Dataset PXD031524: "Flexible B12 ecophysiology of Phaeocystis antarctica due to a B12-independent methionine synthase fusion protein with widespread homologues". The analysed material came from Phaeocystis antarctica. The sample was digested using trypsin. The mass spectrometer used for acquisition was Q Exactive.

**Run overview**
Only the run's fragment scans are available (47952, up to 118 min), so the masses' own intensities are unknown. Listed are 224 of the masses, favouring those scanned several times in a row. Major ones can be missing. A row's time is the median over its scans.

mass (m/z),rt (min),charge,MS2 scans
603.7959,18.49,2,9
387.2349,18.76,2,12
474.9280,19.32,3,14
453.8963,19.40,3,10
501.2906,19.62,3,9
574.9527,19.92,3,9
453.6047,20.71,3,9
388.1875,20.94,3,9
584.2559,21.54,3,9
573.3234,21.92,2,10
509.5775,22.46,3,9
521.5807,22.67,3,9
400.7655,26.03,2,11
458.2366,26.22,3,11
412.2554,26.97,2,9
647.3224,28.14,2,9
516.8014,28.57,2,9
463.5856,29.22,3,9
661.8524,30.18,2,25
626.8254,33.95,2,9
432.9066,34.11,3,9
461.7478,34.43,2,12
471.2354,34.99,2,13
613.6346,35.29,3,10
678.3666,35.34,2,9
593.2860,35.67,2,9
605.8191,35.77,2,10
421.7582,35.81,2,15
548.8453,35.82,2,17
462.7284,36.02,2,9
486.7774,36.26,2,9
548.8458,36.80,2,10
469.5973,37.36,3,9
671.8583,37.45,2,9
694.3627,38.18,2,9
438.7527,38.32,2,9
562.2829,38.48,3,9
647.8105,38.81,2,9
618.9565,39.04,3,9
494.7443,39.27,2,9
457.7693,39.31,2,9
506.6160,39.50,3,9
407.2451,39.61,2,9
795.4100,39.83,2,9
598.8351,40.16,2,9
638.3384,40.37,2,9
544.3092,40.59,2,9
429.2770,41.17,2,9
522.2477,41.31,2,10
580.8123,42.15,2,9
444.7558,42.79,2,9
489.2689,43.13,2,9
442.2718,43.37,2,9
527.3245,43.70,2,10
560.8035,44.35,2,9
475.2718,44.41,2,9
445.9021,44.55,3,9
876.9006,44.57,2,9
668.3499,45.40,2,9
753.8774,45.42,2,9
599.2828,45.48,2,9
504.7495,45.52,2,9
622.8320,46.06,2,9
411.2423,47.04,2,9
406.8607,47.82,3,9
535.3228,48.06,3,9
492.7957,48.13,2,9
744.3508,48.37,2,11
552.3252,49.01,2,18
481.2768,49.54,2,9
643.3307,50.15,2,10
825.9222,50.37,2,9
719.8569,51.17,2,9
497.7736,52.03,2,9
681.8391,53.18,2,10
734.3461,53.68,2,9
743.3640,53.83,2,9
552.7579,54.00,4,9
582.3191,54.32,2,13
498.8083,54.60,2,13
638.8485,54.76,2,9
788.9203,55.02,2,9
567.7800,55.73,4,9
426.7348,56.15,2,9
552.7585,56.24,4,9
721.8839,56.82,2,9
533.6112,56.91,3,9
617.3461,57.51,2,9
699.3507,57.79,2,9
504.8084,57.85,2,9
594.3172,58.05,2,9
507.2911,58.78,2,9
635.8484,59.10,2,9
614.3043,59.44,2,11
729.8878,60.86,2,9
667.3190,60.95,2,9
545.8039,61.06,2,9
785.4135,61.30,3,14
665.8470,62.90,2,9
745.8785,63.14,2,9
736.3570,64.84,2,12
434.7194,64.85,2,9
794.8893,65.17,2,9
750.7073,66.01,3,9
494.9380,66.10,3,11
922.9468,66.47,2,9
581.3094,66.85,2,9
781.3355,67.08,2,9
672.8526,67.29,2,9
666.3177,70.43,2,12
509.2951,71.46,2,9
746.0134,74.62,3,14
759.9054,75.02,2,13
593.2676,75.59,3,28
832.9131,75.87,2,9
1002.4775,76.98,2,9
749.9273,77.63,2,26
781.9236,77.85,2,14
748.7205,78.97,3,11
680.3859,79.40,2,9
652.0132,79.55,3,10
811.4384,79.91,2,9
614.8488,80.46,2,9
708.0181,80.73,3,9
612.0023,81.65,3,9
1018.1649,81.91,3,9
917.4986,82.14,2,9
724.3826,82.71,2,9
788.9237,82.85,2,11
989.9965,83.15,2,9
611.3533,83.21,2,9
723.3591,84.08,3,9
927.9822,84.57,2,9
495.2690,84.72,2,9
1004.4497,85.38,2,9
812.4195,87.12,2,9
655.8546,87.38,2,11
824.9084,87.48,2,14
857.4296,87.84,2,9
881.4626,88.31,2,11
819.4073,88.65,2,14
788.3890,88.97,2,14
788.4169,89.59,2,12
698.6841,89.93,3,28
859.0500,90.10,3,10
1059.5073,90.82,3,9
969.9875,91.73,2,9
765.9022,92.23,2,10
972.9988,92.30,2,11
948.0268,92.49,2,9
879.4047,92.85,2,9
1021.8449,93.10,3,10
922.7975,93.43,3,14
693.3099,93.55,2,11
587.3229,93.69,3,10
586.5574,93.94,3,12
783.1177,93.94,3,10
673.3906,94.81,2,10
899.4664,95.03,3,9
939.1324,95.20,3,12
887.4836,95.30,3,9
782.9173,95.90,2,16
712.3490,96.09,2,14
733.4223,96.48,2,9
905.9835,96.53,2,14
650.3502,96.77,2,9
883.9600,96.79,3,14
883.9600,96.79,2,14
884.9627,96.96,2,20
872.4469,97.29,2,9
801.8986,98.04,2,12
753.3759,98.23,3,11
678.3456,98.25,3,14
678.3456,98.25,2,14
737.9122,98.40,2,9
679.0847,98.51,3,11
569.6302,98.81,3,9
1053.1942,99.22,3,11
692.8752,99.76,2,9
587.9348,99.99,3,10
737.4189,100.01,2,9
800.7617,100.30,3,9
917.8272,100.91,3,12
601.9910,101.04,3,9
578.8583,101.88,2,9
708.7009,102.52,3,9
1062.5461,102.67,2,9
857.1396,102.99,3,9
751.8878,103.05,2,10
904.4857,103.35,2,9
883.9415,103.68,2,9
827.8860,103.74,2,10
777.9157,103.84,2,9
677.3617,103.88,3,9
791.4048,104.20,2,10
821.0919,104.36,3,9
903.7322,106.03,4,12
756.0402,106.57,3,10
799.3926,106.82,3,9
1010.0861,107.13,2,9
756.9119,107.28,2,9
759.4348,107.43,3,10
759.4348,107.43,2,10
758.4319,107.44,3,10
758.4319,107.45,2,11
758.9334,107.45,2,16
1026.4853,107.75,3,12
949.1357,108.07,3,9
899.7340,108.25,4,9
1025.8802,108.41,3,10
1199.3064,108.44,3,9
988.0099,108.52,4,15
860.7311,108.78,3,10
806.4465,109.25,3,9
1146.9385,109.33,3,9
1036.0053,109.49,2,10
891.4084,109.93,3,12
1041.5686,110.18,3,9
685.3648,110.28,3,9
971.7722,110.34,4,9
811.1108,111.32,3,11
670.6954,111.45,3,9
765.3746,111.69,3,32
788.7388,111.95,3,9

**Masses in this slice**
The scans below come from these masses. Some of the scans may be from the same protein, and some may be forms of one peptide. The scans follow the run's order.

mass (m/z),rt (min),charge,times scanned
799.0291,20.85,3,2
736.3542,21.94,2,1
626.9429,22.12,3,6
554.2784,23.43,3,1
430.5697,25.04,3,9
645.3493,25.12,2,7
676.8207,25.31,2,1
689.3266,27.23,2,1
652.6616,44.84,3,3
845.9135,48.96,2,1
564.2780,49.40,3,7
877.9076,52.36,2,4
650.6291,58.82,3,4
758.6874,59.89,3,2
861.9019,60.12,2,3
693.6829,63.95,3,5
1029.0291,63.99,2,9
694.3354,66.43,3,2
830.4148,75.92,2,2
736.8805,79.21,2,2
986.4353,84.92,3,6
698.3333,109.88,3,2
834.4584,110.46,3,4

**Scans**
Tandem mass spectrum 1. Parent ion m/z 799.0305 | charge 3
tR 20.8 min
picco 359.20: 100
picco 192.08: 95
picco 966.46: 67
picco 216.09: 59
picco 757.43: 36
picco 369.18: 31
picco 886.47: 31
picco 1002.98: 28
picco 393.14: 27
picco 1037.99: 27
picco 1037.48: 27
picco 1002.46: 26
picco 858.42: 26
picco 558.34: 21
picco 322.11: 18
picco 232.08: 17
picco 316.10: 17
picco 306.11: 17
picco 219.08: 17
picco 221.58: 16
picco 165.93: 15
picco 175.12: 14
Best candidate: SSM[Oxidation]AASEAEASQSQQEAGAAKPSR
Reliability: highly likely, 90%
Other candidates: none
From: Rad21/Rec8-like protein N-terminal domain-containing protein (PANT1444_LOCUS13735, A0A7S0EXJ0)
Ion assignments: 359.20 -> y(3), 966.46 -> y(19)++, 757.43 -> y(8), 886.47 -> y(9), 393.14 -> b(4), 858.42 -> y(17)++, 322.11 -> b(3), 306.11 -> internal SM[Oxidation]A, 219.08 -> internal M[Oxidation]A, 175.12 -> y(1)

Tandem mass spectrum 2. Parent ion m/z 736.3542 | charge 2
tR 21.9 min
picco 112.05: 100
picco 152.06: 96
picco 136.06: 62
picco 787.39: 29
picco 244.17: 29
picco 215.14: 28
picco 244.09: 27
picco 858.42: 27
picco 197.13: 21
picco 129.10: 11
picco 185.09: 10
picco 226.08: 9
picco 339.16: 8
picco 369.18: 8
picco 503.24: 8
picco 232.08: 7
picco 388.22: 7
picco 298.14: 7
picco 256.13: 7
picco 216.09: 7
Best candidate: EINEQAGQVDGSPK
Reliability: highly likely, 90%
Other candidates: none
From: Peptidyl-prolyl cis-trans isomerase (PANT1444_LOCUS1708, A0A7S0E089)
Ion assignments: 787.39 -> y(8), 244.17 -> y(2), 215.14 -> a(2), 858.42 -> y(9), 129.10 -> y(1)-H2O, 339.16 -> b(3)-H2O, 503.24 -> y(5), 388.22 -> y(4)

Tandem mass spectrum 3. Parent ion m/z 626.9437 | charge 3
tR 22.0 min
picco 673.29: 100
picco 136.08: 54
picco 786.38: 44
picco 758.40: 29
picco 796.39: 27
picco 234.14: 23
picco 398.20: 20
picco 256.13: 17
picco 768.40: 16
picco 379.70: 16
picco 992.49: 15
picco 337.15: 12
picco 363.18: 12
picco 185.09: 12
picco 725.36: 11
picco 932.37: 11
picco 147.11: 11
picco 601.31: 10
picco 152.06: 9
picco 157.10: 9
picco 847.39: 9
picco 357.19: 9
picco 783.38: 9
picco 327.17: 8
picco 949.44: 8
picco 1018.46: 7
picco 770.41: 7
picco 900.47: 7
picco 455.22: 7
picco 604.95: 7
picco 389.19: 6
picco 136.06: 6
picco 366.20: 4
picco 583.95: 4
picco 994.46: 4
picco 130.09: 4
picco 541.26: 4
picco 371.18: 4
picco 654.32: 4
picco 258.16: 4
Best candidate: TREGNDLYC[Carbamidomethyl]EM[Oxidation]KESK via the M+3 peak
Reliability: highly likely, 90%
Other candidates: none
From: ATP synthase subunit beta (atpB, G9FI98)
Ion assignments: 673.29 -> b(6), 136.08 -> imm(Y), 786.38 -> b(7), 234.14 -> y(2), 337.15 -> b(6)++, 363.18 -> y(3), 147.11 -> y(1), 949.44 -> b(8), 130.09 -> y(1)-NH3, 258.16 -> b(2)

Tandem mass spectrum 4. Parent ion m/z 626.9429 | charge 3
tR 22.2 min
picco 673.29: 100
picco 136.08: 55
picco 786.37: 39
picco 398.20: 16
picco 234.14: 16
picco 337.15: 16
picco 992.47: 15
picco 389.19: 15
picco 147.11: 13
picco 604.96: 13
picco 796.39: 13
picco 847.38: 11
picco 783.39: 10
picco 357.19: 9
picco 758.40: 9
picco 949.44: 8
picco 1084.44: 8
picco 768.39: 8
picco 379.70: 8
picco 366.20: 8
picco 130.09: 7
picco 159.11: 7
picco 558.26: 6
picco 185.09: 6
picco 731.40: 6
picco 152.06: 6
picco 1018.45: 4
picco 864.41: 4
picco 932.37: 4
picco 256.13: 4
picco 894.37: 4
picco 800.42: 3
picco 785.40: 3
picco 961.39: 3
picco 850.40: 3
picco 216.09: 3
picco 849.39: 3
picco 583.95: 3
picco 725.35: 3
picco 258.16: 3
Best candidate: TREGNDLYC[Carbamidomethyl]EM[Oxidation]KESK via the M+3 peak
Reliability: highly likely, 90%
Other candidates: none
From: ATP synthase subunit beta (atpB, G9FI98)
Ion assignments: 673.29 -> b(6), 136.08 -> imm(Y), 786.37 -> b(7), 234.14 -> y(2), 337.15 -> b(6)++, 147.11 -> y(1), 949.44 -> b(8), 130.09 -> y(1)-NH3, 558.26 -> b(5), 258.16 -> b(2)

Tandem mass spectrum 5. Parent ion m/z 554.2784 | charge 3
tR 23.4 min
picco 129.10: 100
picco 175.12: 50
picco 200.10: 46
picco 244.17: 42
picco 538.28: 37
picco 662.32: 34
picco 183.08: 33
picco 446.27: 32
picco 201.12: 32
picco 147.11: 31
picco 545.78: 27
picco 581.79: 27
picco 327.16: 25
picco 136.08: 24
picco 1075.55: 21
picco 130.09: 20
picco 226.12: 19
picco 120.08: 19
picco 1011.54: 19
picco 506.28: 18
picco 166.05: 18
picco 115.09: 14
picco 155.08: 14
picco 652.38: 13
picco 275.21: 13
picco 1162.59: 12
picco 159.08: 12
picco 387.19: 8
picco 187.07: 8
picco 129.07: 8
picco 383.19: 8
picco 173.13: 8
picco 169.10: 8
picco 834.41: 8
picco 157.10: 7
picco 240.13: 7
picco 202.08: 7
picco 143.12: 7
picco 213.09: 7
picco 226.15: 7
Best candidate: AQADISPEQM[Oxidation]AEVKK
Reliability: highly likely, 90%
Other candidates: none
From: Calmodulin (PANT1444_LOCUS21147, A0A7S0I5E3)
Ion assignments: 129.10 -> y(1)-H2O, 200.10 -> b(2), 538.28 -> y(9)++, 183.08 -> b(2)-NH3, 147.11 -> y(1), 581.79 -> y(10)++, 1075.55 -> y(9), 130.09 -> y(1)-NH3, 1011.54 -> y(9)-CH4SO, 506.28 -> y(9)-CH4SO++, 275.21 -> y(2), 1162.59 -> y(10), 387.19 -> internal ADIS

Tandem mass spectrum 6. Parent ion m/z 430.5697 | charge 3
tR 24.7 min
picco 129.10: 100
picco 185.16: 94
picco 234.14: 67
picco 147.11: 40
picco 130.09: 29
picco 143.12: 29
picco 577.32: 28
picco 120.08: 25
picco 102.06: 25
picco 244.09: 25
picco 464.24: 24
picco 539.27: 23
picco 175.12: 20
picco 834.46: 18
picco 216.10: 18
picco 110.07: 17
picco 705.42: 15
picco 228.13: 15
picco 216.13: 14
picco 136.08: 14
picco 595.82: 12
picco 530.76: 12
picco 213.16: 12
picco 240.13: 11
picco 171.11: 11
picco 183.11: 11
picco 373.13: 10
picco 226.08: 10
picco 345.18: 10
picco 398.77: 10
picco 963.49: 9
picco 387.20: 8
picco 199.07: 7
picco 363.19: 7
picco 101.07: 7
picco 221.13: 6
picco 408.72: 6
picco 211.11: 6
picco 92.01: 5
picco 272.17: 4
Best candidate: VINEEKLTESK
Reliability: almost certain, 99%
Other candidates: none
From: ATP synthase subunit beta (atpB, G9FI98)
Ion assignments: 129.10 -> y(1)-H2O, 185.16 -> a(2), 234.14 -> y(2), 147.11 -> y(1), 130.09 -> y(1)-NH3, 577.32 -> y(5), 102.06 -> imm(E), 244.09 -> internal NE, 464.24 -> y(4), 539.27 -> y(9)++, 834.46 -> y(7), 216.10 -> internal NE-CO, 705.42 -> y(6), 228.13 -> internal IN, 216.13 -> y(2)-H2O, 595.82 -> y(10)++, 530.76 -> y(9)-NH3++, 213.16 -> b(2), 373.13 -> internal NEE, 226.08 -> internal NE-H2O, 345.18 -> y(3)-H2O, 963.49 -> y(8), 363.19 -> y(3), 408.72 -> y(7)-H2O++

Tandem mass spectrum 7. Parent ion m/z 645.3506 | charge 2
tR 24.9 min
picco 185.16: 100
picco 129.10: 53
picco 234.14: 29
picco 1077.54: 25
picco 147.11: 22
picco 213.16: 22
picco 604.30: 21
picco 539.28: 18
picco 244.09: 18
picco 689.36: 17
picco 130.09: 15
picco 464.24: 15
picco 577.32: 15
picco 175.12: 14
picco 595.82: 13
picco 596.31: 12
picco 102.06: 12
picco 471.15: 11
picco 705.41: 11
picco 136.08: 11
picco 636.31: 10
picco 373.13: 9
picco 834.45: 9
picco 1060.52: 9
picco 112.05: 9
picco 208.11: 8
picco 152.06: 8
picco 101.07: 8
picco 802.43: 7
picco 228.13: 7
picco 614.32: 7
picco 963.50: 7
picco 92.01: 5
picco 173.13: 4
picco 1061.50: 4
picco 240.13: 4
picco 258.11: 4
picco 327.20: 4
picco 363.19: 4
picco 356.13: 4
Same neutral mass as scan 6, in a different charge state and at about the same time. The peaks in common include scan 6's y(3), y(4), y(5), y(6), y(7), y(8), y(9)++ and y(10)++.
Best candidate: VINEEKLTESK
Reliability: almost certain, 99%
Other candidates: none
From: ATP synthase subunit beta (atpB, G9FI98)
Ion assignments: 185.16 -> a(2), 129.10 -> y(1)-H2O, 234.14 -> y(2), 1077.54 -> y(9), 147.11 -> y(1), 213.16 -> b(2), 539.28 -> y(9)++, 244.09 -> internal NE, 130.09 -> y(1)-NH3, 464.24 -> y(4), 577.32 -> y(5), 595.82 -> y(10)++, 102.06 -> imm(E), 705.41 -> y(6), 373.13 -> internal NEE, 834.45 -> y(7), 1060.52 -> y(9)-NH3, 228.13 -> internal IN, 963.50 -> y(8), 327.20 -> b(3), 363.19 -> y(3)

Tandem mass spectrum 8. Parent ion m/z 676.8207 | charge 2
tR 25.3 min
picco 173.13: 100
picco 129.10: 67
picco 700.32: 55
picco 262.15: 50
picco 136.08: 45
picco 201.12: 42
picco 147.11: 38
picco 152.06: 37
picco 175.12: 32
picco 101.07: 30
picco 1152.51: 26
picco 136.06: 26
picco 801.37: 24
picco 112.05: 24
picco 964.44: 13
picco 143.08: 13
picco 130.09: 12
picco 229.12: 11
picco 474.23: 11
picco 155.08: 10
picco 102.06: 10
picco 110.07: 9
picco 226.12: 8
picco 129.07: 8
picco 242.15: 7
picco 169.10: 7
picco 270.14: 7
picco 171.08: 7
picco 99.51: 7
Best candidate: TVSTYTPEPDSR
Reliability: almost certain, 99%
Other candidates: none
From: Coenzyme Q-binding protein COQ10 START domain-containing protein (PANT1444_LOCUS178, A0A7S0H8E1)
Ion assignments: 173.13 -> a(2), 700.32 -> y(6), 262.15 -> y(2), 136.08 -> imm(Y), 201.12 -> b(2), 175.12 -> y(1), 1152.51 -> y(10), 801.37 -> y(7), 964.44 -> y(8), 474.23 -> y(4), 102.06 -> imm(E), 270.14 -> b(3)-H2O

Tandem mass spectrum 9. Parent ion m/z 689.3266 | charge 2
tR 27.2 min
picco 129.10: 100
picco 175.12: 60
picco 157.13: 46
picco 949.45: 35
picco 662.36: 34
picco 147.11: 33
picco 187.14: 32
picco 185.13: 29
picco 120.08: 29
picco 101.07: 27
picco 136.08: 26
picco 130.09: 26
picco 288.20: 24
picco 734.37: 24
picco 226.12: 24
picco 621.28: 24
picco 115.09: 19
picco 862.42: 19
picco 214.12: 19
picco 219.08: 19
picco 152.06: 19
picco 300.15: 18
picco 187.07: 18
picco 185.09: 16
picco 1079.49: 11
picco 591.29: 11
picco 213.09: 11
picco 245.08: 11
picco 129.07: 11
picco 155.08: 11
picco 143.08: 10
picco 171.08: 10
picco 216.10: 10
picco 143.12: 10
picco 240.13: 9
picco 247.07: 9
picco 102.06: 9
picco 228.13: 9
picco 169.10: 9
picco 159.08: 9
Best candidate: LADESQLSTEER
Reliability: almost certain, 99%
Other candidates: none
From: Uncharacterized protein (PANT1444_LOCUS6987, A0A7S0EEQ4)
Ion assignments: 175.12 -> y(1), 157.13 -> a(2), 949.45 -> y(8), 185.13 -> b(2), 101.07 -> imm(Q), 734.37 -> y(6), 621.28 -> y(5), 862.42 -> y(7), 300.15 -> b(3), 102.06 -> imm(E)

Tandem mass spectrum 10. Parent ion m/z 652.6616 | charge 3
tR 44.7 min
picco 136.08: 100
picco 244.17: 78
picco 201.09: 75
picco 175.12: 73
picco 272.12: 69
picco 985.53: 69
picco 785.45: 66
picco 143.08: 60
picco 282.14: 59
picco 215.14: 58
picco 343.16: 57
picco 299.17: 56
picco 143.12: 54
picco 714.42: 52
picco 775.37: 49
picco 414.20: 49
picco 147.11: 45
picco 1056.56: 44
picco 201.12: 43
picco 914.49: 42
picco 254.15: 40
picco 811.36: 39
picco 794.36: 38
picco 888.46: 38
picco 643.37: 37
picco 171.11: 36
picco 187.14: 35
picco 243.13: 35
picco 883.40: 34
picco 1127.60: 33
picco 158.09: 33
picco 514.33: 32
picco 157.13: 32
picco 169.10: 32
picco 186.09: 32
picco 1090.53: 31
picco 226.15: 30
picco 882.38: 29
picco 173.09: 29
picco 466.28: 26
Best candidate: unknown

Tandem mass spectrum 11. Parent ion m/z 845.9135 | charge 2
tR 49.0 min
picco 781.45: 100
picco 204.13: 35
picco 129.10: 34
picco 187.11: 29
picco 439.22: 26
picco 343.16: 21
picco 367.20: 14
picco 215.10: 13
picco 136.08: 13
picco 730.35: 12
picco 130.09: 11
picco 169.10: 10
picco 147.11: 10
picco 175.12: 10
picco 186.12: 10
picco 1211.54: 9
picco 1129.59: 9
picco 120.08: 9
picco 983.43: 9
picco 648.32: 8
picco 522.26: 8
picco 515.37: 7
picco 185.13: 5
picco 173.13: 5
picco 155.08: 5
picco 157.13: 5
Best candidate: DVQFNNHQVELYGK
Reliability: almost certain, 99%
Other candidates: none
From: Uncharacterized protein (PANT1444_LOCUS1858, A0A7S0DZ70)
Ion assignments: 204.13 -> y(2), 129.10 -> y(1)-H2O, 187.11 -> a(2), 343.16 -> b(3), 367.20 -> y(3), 215.10 -> b(2), 136.08 -> imm(Y), 730.35 -> y(12)-NH3++, 130.09 -> y(1)-NH3, 147.11 -> y(1), 186.12 -> y(2)-H2O, 1211.54 -> b(10), 120.08 -> imm(F), 983.43 -> b(8)

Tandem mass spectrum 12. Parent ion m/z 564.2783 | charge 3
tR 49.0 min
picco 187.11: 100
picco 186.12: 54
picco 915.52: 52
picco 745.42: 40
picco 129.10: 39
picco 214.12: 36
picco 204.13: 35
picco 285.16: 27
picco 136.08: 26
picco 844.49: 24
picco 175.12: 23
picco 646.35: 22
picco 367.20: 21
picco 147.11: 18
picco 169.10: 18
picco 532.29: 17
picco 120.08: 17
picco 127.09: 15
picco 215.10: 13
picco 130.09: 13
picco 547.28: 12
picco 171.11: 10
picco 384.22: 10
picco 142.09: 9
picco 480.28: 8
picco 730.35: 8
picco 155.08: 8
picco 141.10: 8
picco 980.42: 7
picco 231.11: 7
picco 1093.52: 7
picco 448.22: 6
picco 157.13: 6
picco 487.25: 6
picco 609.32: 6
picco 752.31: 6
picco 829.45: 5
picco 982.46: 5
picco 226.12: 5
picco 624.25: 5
The same neutral mass as scan 11, in a different charge state and at about the same time. Recurring here: scan 11's b(2), y(1), y(2) and y(3).
Best candidate: DVQFNNHQVELYGK
Reliability: almost certain, 99%
Other candidates: none
From: Uncharacterized protein (PANT1444_LOCUS1858, A0A7S0DZ70)
Ion assignments: 187.11 -> a(2), 186.12 -> y(2)-H2O, 129.10 -> y(1)-H2O, 204.13 -> y(2), 136.08 -> imm(Y), 367.20 -> y(3), 147.11 -> y(1), 120.08 -> imm(F), 215.10 -> b(2), 130.09 -> y(1)-NH3, 480.28 -> y(4), 730.35 -> y(12)-NH3++, 609.32 -> y(5)

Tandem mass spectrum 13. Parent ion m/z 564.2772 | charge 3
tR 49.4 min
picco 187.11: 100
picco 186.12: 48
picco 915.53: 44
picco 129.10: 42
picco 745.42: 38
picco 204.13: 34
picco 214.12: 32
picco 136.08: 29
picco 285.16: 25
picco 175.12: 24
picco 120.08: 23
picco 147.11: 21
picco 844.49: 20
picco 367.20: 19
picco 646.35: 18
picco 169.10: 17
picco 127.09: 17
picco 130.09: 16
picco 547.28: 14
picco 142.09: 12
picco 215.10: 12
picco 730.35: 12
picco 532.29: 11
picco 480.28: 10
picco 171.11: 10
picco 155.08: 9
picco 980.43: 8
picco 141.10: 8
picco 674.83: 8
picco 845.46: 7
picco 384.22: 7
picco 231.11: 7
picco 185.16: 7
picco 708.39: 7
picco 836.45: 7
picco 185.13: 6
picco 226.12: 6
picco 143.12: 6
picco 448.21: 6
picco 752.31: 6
Same neutral mass as scan 11, at another charge and at about the same time. Recurring here: that scan's b(2), y(1), y(2) and y(3).
Best candidate: DVQFNNHQVELYGK
Reliability: almost certain, 99%
Other candidates: none
From: Uncharacterized protein (PANT1444_LOCUS1858, A0A7S0DZ70)
Ion assignments: 187.11 -> a(2), 186.12 -> y(2)-H2O, 129.10 -> y(1)-H2O, 204.13 -> y(2), 136.08 -> imm(Y), 120.08 -> imm(F), 147.11 -> y(1), 367.20 -> y(3), 130.09 -> y(1)-NH3, 215.10 -> b(2), 730.35 -> y(12)-NH3++, 480.28 -> y(4), 674.83 -> y(11)++, 708.39 -> y(6), 836.45 -> y(7)

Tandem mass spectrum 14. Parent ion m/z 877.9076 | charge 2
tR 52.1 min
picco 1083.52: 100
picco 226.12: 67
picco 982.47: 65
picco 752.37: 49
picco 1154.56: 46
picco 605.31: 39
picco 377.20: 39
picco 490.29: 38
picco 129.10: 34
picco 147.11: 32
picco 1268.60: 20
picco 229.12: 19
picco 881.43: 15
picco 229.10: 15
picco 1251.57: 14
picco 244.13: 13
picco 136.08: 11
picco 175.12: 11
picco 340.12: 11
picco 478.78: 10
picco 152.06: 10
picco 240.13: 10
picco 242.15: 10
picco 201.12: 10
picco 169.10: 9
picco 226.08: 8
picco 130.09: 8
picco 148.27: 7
Best candidate: GSVENNATTEFDLTEK
Reliability: almost certain, 99%
Other candidates: none
From: Ribosomal protein L3 (PANT1444_LOCUS20510, A0A7S0NGC1)
Ion assignments: 1083.52 -> y(9), 226.12 -> b(3)-H2O, 982.47 -> y(8), 752.37 -> y(6), 1154.56 -> y(10), 605.31 -> y(5), 377.20 -> y(3), 490.29 -> y(4), 129.10 -> y(1)-H2O, 147.11 -> y(1), 1268.60 -> y(11), 229.12 -> internal VE, 881.43 -> y(7), 1251.57 -> y(11)-NH3, 244.13 -> b(3), 201.12 -> internal VE-CO, 130.09 -> y(1)-NH3

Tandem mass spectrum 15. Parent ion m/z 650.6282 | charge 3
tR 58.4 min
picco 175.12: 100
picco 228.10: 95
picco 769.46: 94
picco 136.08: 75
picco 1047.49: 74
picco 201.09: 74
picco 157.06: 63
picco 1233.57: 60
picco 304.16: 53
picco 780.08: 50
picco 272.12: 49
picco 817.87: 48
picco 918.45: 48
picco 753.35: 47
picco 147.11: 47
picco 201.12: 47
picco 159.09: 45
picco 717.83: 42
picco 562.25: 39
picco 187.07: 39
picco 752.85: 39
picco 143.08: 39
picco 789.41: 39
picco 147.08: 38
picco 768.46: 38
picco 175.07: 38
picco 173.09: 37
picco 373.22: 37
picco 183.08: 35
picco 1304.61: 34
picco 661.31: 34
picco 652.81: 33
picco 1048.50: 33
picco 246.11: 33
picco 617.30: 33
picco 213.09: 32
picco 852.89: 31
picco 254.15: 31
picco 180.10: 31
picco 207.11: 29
Best candidate: SSAAEAEAWEEKVEEER
Reliability: almost certain, 99%
Other candidates: none
From: Uncharacterized protein (PANT1444_LOCUS1925, A0A7S0E104)
Ion assignments: 175.12 -> y(1), 228.10 -> b(3)-H2O, 1047.49 -> y(8), 201.09 -> internal AE, 157.06 -> b(2)-H2O, 1233.57 -> y(9), 304.16 -> y(2), 272.12 -> internal AAE, 918.45 -> y(7), 753.35 -> y(12)++ M+1, 159.09 -> imm(W), 562.25 -> y(4), 752.85 -> y(12)++, 143.08 -> internal AA, 789.41 -> y(6), 147.08 -> a(2), 175.07 -> b(2), 173.09 -> internal AE-CO, 183.08 -> internal AE-H2O, 1304.61 -> y(10), 661.31 -> y(5), 652.81 -> y(10)++, 246.11 -> b(3), 617.30 -> y(9)++, 852.89 -> y(14)++

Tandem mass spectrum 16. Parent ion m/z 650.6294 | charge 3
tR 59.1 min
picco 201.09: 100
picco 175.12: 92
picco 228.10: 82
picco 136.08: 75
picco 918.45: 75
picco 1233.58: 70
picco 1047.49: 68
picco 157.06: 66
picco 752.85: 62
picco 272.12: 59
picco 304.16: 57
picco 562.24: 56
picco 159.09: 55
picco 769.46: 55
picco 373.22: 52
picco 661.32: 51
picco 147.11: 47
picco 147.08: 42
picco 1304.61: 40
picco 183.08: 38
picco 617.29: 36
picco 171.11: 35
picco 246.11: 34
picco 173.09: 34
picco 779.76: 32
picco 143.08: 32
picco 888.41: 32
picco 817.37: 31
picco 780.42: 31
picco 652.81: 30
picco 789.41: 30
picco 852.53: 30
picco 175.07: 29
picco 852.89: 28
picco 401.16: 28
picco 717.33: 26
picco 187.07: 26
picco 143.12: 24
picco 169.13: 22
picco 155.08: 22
Same precursor as scan 15. The peaks in common include scan 15's y(7), y(8), y(9), y(9)++, y(10), y(10)++, y(12)++ and y(14)++.
Best candidate: SSAAEAEAWEEKVEEER
Reliability: almost certain, 99%
Other candidates: none
From: Uncharacterized protein (PANT1444_LOCUS1925, A0A7S0E104)
Ion assignments: 201.09 -> internal AE, 175.12 -> y(1), 228.10 -> b(3)-H2O, 918.45 -> y(7), 1233.58 -> y(9), 1047.49 -> y(8), 157.06 -> b(2)-H2O, 752.85 -> y(12)++, 272.12 -> internal AAE, 304.16 -> y(2), 562.24 -> y(4), 159.09 -> imm(W), 661.32 -> y(5), 147.08 -> a(2), 1304.61 -> y(10), 183.08 -> internal AE-H2O, 617.29 -> y(9)++, 246.11 -> b(3), 173.09 -> internal AE-CO, 143.08 -> internal AA, 888.41 -> y(15)++, 817.37 -> y(13)++, 652.81 -> y(10)++, 789.41 -> y(6), 175.07 -> b(2), 852.89 -> y(14)++, 401.16 -> internal AEAE, 717.33 -> y(11)++

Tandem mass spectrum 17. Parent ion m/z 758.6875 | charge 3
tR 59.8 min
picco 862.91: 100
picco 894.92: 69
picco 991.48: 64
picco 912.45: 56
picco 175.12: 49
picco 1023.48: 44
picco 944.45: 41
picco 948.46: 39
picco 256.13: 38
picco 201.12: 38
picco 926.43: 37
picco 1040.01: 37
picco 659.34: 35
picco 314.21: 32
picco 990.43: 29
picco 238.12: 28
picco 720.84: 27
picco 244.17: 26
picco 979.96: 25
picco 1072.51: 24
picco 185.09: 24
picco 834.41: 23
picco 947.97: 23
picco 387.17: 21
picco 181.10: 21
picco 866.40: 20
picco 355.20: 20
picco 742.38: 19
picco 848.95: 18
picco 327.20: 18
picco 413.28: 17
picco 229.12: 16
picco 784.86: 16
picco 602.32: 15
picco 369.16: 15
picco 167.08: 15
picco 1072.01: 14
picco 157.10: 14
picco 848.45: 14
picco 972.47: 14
Best candidate: MPSAVGYQPTLATEM[Oxidation]GGLQER, carrying a sodium ion in place of a proton (+21.982 Da) at an undetermined site
Reliability: highly likely, 90%
Other candidates: none
From: ATP synthase subunit beta (atpB, G9FI98)
Ion assignments: 862.91 -> y(16)-CH4SO++, 894.92 -> y(16)++, 991.48 -> y(19)-CH4SO++, 175.12 -> y(1), 1023.48 -> y(19)++, 944.45 -> y(17)++, 948.46 -> y(18)-CH4SO++ M+1, 256.13 -> internal PSA, 1040.01 -> y(20)-CH4SO++, 659.34 -> y(6), 238.12 -> internal PSA-H2O, 720.84 -> y(13)++, 979.96 -> y(18)++, 1072.51 -> y(20)++ M+1, 834.41 -> y(15)-CH4SO++, 947.97 -> y(18)-CH4SO++, 387.17 -> b(4), 866.40 -> y(15)++, 355.20 -> internal PSAV, 742.38 -> y(7)-CH4SO, 784.86 -> y(14)++, 602.32 -> y(5), 369.16 -> b(4)-H2O, 1072.01 -> y(20)++

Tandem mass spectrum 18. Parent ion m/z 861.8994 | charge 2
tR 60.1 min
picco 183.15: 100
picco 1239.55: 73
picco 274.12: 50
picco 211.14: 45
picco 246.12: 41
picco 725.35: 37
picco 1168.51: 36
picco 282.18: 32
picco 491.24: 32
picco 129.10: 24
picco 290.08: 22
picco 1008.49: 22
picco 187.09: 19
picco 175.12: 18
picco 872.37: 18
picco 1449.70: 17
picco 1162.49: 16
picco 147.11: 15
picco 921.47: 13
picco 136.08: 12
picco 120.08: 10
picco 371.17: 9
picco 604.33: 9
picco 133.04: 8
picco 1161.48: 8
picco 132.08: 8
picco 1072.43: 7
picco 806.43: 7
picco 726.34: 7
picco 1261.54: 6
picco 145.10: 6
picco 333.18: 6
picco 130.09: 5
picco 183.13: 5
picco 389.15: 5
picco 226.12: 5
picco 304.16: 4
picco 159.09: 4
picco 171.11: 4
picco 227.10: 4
Best candidate: SWPIAC[Carbamidomethyl]SDTTLGTADK
Reliability: highly likely, 90%
Other candidates: none
From: Pentapeptide repeat-containing protein (PANT1444_LOCUS16608, A0A7S0F3T5)
Ion assignments: 183.15 -> internal PI-CO, 1239.55 -> y(12), 274.12 -> b(2), 211.14 -> internal PI, 246.12 -> a(2), 725.35 -> y(14)++, 1168.51 -> y(11), 282.18 -> internal PIA, 491.24 -> y(5), 129.10 -> y(1)-H2O, 1008.49 -> y(10), 1449.70 -> y(14), 147.11 -> y(1), 921.47 -> y(9), 371.17 -> b(3), 604.33 -> y(6), 133.04 -> imm(C(cam)), 806.43 -> y(8), 333.18 -> y(3), 130.09 -> y(1)-NH3, 159.09 -> imm(W), 171.11 -> internal LG

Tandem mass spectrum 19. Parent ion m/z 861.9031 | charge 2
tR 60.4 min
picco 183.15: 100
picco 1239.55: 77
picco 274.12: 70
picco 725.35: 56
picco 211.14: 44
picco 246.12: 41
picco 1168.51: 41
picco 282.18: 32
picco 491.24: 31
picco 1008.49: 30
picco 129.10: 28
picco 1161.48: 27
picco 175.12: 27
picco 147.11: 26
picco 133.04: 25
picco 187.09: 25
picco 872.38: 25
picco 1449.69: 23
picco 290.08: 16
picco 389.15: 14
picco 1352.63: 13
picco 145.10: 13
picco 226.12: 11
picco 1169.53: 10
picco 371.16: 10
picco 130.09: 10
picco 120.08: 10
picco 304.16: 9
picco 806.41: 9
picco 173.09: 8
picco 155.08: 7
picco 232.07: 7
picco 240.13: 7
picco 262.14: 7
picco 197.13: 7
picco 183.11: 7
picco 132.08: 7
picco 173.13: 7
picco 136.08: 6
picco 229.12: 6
The same precursor as scan 18 and at about the same time. Shared peaks include that scan's b(2), y(1), y(5), y(10), y(11), y(12), y(14) and y(14)++.
Best candidate: SWPIAC[Carbamidomethyl]SDTTLGTADK
Reliability: almost certain, 99%
Other candidates: none
From: Pentapeptide repeat-containing protein (PANT1444_LOCUS16608, A0A7S0F3T5)
Ion assignments: 183.15 -> internal PI-CO, 1239.55 -> y(12), 274.12 -> b(2), 725.35 -> y(14)++, 211.14 -> internal PI, 246.12 -> a(2), 1168.51 -> y(11), 282.18 -> internal PIA, 491.24 -> y(5), 1008.49 -> y(10), 129.10 -> y(1)-H2O, 147.11 -> y(1), 133.04 -> imm(C(cam)), 1449.69 -> y(14), 1352.63 -> y(13), 145.10 -> internal TA-CO, 130.09 -> y(1)-NH3, 173.09 -> internal TA, 155.08 -> internal TA-H2O, 232.07 -> internal AC[Carbamidomethyl], 262.14 -> y(2)

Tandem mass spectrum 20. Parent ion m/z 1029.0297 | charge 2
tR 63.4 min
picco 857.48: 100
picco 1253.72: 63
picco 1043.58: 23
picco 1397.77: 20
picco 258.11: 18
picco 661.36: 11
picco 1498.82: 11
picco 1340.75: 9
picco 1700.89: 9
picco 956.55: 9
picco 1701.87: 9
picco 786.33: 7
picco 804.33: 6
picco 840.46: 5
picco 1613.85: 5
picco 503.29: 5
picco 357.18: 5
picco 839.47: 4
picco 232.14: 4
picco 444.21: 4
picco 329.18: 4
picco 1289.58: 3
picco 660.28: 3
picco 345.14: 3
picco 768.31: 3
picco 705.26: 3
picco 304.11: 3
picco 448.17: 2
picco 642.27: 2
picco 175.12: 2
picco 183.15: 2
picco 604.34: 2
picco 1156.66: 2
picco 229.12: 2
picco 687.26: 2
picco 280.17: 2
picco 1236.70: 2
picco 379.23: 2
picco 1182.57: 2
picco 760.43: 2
Best candidate: GAEVSDTGSPISVPVGTGTLGR
Reliability: almost certain, 99%
Other candidates: none
From: ATP synthase subunit beta (atpB, G9FI98)
Ion assignments: 857.48 -> y(9), 1253.72 -> y(13), 1043.58 -> y(11), 1397.77 -> y(15), 258.11 -> b(3), 661.36 -> y(7), 1498.82 -> y(16), 1340.75 -> y(14), 1700.89 -> y(18), 956.55 -> y(10), 786.33 -> b(9)-H2O, 804.33 -> b(9), 840.46 -> y(9)-NH3, 1613.85 -> y(17), 503.29 -> y(5), 357.18 -> b(4), 839.47 -> y(9)-H2O, 232.14 -> y(2), 444.21 -> b(5), 329.18 -> a(4), 660.28 -> b(7), 304.11 -> internal SDT, 642.27 -> b(7)-H2O, 175.12 -> y(1), 604.34 -> y(6), 1156.66 -> y(12), 229.12 -> internal EV, 1236.70 -> y(13)-NH3, 1182.57 -> b(13)-H2O, 760.43 -> y(8)

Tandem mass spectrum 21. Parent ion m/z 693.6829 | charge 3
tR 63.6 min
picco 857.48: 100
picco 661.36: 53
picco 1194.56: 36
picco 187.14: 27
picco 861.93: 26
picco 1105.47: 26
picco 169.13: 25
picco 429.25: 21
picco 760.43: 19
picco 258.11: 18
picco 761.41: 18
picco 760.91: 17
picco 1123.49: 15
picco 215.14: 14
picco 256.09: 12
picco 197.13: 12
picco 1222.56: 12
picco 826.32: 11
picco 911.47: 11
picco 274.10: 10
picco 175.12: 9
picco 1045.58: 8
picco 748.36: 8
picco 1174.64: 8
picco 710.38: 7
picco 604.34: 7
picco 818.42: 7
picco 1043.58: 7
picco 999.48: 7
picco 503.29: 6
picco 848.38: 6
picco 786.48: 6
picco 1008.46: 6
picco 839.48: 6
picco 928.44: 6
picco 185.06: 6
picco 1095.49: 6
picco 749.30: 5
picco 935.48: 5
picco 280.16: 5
Best candidate: not identified

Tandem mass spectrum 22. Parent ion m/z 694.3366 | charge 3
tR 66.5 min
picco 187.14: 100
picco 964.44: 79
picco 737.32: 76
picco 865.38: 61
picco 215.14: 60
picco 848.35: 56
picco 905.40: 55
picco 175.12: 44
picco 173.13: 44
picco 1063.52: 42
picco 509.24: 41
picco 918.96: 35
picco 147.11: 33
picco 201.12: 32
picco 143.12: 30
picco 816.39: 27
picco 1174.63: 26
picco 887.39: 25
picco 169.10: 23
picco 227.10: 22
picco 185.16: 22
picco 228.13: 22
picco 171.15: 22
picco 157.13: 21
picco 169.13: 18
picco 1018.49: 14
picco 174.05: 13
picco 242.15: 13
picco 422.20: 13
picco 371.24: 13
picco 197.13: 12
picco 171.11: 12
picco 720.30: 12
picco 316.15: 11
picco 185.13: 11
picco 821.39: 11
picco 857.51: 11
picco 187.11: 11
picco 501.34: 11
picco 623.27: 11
Best candidate: unassigned

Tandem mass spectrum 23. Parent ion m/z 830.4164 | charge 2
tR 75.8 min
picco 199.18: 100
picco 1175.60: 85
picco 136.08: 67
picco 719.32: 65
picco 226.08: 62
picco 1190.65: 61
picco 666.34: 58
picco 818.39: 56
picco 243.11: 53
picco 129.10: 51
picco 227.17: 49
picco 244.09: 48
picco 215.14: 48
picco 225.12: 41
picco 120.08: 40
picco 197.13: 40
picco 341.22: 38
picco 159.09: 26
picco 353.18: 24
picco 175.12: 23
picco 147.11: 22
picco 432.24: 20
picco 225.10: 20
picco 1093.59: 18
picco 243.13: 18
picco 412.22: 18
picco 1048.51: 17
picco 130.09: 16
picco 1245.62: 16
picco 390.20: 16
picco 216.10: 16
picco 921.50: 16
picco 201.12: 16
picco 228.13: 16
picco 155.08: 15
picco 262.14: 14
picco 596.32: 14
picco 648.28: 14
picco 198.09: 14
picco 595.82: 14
Best candidate: ELQNPFLVAEENEK
Reliability: almost certain, 99%
Other candidates: none
From: Uncharacterized protein (PANT1444_LOCUS22100, A0A6T7UBN2)
Ion assignments: 719.32 -> y(6), 818.39 -> y(7), 129.10 -> y(1)-H2O, 215.14 -> a(2), 225.12 -> b(2)-H2O, 120.08 -> imm(F), 353.18 -> b(3)-H2O, 147.11 -> y(1), 243.13 -> b(2), 130.09 -> y(1)-NH3, 390.20 -> y(3), 648.28 -> y(5)

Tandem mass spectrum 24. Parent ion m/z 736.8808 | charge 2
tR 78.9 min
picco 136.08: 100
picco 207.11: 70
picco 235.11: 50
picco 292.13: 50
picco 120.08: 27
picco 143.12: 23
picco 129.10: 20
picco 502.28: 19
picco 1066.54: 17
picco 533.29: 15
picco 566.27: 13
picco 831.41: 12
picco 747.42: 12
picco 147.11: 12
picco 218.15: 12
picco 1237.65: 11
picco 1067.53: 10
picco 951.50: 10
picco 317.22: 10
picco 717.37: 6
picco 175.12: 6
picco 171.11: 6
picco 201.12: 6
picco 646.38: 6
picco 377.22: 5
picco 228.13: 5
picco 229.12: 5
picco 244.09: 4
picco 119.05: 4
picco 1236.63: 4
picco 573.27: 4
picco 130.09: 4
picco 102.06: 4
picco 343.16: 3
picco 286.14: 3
Best candidate: unidentified

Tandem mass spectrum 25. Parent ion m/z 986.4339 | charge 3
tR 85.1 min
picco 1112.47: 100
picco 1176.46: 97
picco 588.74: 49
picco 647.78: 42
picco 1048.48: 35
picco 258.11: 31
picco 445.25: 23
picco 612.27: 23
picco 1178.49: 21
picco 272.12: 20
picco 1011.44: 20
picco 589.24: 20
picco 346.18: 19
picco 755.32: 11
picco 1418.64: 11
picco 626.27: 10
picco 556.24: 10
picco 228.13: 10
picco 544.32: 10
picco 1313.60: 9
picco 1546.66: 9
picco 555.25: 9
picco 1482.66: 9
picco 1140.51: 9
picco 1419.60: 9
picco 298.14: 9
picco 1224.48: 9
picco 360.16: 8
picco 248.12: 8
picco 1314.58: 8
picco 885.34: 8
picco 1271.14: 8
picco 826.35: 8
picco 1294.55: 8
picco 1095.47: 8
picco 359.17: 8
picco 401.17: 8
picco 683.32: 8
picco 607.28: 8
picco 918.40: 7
Best candidate: AEAEGPAEANAETAVGAELPNFM[Oxidation]DDFM[Oxidation]K
Reliability: highly likely, 90%
Other candidates: none
From: Uncharacterized protein (PANT1444_LOCUS1925, A0A7S0E104)
Ion assignments: 1112.47 -> y(9)-CH4SO, 1176.46 -> y(9), 588.74 -> y(9)++, 258.11 -> internal AEG, 272.12 -> b(3), 1011.44 -> b(11), 755.32 -> b(8), 626.27 -> b(7), 556.24 -> y(4), 228.13 -> internal AVG, 1546.66 -> y(13), 555.25 -> b(6), 1482.66 -> y(13)-CH4SO, 298.14 -> internal PAE, 1224.48 -> b(13)-NH3, 826.35 -> b(9), 1294.55 -> b(14)-H2O, 359.17 -> internal PNF, 401.17 -> b(4), 607.28 -> y(5)-CH4SO

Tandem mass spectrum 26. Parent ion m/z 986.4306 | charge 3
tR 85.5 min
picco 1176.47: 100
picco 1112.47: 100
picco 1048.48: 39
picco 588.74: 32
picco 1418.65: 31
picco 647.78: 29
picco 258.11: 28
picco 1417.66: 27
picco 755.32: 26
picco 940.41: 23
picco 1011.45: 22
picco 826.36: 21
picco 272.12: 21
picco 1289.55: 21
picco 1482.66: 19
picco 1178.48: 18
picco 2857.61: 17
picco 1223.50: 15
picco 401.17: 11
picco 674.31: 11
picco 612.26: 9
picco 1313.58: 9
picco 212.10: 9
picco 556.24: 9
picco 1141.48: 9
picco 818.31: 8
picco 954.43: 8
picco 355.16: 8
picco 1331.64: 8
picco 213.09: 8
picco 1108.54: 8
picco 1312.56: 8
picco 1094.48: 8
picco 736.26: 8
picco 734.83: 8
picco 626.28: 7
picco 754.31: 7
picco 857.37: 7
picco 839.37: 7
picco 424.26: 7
The same precursor as scan 25 and at about the same time. Shared peaks include scan 25's b(4), b(7), b(8), b(9), b(11), y(4), y(9) and y(9)++.
Best candidate: AEAEGPAEANAETAVGAELPNFM[Oxidation]DDFM[Oxidation]K
Reliability: highly likely, 90%
Other candidates: none
From: Uncharacterized protein (PANT1444_LOCUS1925, A0A7S0E104)
Ion assignments: 1176.47 -> y(9), 1112.47 -> y(9)-CH4SO, 588.74 -> y(9)++, 258.11 -> internal AEG, 755.32 -> b(8), 940.41 -> b(10), 1011.45 -> b(11), 826.36 -> b(9), 272.12 -> b(3), 1289.55 -> y(10), 1482.66 -> y(13)-CH4SO, 1223.50 -> b(13)-H2O, 401.17 -> b(4), 212.10 -> internal PN, 556.24 -> y(4), 818.31 -> y(6), 355.16 -> internal AEGP, 1312.56 -> b(14), 736.26 -> internal PNFM[Oxidation]DD, 626.28 -> b(7), 754.31 -> y(6)-CH4SO

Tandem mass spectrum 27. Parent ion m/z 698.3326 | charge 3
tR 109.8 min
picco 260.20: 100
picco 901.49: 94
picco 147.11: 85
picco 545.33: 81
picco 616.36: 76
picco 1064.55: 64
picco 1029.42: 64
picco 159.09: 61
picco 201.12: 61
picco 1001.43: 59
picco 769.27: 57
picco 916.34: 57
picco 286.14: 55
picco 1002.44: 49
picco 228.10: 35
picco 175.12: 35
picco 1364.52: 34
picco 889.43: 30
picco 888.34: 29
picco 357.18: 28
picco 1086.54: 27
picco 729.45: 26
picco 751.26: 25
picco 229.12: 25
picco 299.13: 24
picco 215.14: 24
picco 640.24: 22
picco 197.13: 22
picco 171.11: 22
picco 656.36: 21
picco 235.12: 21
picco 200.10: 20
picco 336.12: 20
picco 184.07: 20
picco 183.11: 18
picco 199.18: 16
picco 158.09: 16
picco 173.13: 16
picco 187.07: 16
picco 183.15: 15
Best candidate: SGTAWDEFIYGDLAGLDLK, carrying a sodium ion in place of a proton (+21.982 Da) at an undetermined site
Reliability: highly likely, 90%
Other candidates: none
From: Flavodoxin-like domain-containing protein (PANT1444_LOCUS19329, A0A6T7TZC0)
Ion assignments: 260.20 -> y(2), 901.49 -> y(9), 147.11 -> y(1), 545.33 -> y(5), 616.36 -> y(6), 1064.55 -> y(10), 1029.42 -> b(9), 159.09 -> imm(W), 201.12 -> internal DL-CO, 1001.43 -> a(9), 769.27 -> b(7), 916.34 -> b(8), 286.14 -> internal GDL, 228.10 -> b(3)-H2O, 1364.52 -> b(12), 888.34 -> a(8), 357.18 -> internal GDLA, 729.45 -> y(7), 751.26 -> b(7)-H2O, 229.12 -> internal DL, 299.13 -> b(4)-H2O, 640.24 -> b(6), 171.11 -> internal GL, 336.12 -> internal YGD

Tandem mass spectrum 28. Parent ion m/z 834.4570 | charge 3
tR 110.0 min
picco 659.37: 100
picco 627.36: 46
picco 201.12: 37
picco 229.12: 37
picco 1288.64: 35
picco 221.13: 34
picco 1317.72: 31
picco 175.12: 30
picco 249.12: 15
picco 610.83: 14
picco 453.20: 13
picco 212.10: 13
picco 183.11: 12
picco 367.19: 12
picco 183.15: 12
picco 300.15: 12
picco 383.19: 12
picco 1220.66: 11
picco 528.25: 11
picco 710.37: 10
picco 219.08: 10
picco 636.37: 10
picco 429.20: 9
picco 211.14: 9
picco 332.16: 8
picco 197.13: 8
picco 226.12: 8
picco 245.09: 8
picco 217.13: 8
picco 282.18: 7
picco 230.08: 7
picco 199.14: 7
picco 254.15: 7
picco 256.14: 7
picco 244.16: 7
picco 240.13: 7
Best candidate: EVVEAVTILETPPM[Oxidation]QIVGLVGYK
Reliability: about even, 60%
Other candidates: none
From: Ribosomal protein L3 (PANT1444_LOCUS20510, A0A7S0NGC1), if the peptide is right
Ion assignments: 659.37 -> y(12)++, 627.36 -> y(12)-CH4SO++, 201.12 -> a(2), 229.12 -> b(2), 1317.72 -> y(12), 610.83 -> y(11)++, 367.19 -> y(3), 300.15 -> internal VEA, 1220.66 -> y(11), 710.37 -> b(7)-H2O, 636.37 -> y(6), 245.09 -> internal PM[Oxidation], 199.14 -> internal VV

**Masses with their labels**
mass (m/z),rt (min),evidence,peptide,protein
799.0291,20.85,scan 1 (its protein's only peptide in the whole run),SSM[Oxidation]AASEAEASQSQQEAGAAKPSR,Rad21/Rec8-like protein N-terminal domain-containing protein (A0A7S0EXJ0) (rests on one peptide)
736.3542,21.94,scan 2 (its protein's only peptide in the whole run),EINEQAGQVDGSPK,Peptidyl-prolyl cis-trans isomerase (A0A7S0E089) (rests on one peptide)
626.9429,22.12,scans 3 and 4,TREGNDLYC[Carbamidomethyl]EM[Oxidation]KESK via the M+3 peak,atpB
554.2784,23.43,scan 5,AQADISPEQM[Oxidation]AEVKK,Calmodulin (A0A7S0I5E3)
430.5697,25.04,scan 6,VINEEKLTESK,atpB
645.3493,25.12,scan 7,VINEEKLTESK,atpB
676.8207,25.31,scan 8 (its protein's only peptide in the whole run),TVSTYTPEPDSR,Coenzyme Q-binding protein COQ10 START domain-containing protein (A0A7S0H8E1) (rests on one peptide)
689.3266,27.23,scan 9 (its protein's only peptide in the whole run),LADESQLSTEER,Uncharacterized protein (A0A7S0EEQ4) (rests on one peptide)
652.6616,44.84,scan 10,no label,-
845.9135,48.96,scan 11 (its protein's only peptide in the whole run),DVQFNNHQVELYGK,Uncharacterized protein (A0A7S0DZ70) (rests on one peptide)
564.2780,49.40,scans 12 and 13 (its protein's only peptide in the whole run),DVQFNNHQVELYGK,Uncharacterized protein (A0A7S0DZ70) (rests on one peptide)
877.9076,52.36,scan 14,GSVENNATTEFDLTEK,Ribosomal protein L3 (A0A7S0NGC1)
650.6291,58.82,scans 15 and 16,SSAAEAEAWEEKVEEER,Uncharacterized protein (A0A7S0E104)
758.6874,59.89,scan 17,"MPSAVGYQPTLATEM[Oxidation]GGLQER plus a sodium ion in place of a proton (+21.982 Da), site not determined",atpB
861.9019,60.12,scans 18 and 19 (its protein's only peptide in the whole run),SWPIAC[Carbamidomethyl]SDTTLGTADK,Pentapeptide repeat-containing protein (A0A7S0F3T5) (rests on one peptide)
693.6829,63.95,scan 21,no label,-
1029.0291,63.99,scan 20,GAEVSDTGSPISVPVGTGTLGR,atpB
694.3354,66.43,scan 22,no label,-
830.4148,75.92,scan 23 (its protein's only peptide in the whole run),ELQNPFLVAEENEK,Uncharacterized protein (A0A6T7UBN2) (rests on one peptide)
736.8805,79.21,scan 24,no label,-
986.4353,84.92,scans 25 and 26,AEAEGPAEANAETAVGAELPNFM[Oxidation]DDFM[Oxidation]K,Uncharacterized protein (A0A7S0E104)
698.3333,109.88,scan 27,"SGTAWDEFIYGDLAGLDLK and a sodium ion in place of a proton (+21.982 Da), position not fixed by the fragments",Flavodoxin-like domain-containing protein (A0A6T7TZC0)
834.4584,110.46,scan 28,EVVEAVTILETPPM[Oxidation]QIVGLVGYK (uncertain),"Ribosomal protein L3 (A0A7S0NGC1), if the peptide is right"

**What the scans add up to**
- Scans 3, 4, 6, 7, 17 and 20: 4 peptides of ATP synthase subunit beta (atpB, G9FI98). These scans cover residues 72-93, 190-215 and 276-296 of its 475 residues.
- Scans 15, 16, 25 and 26: 2 peptides of Uncharacterized protein (PANT1444_LOCUS1925, A0A7S0E104). These scans cover residues 44-60 and 65-92 of its 185 residues.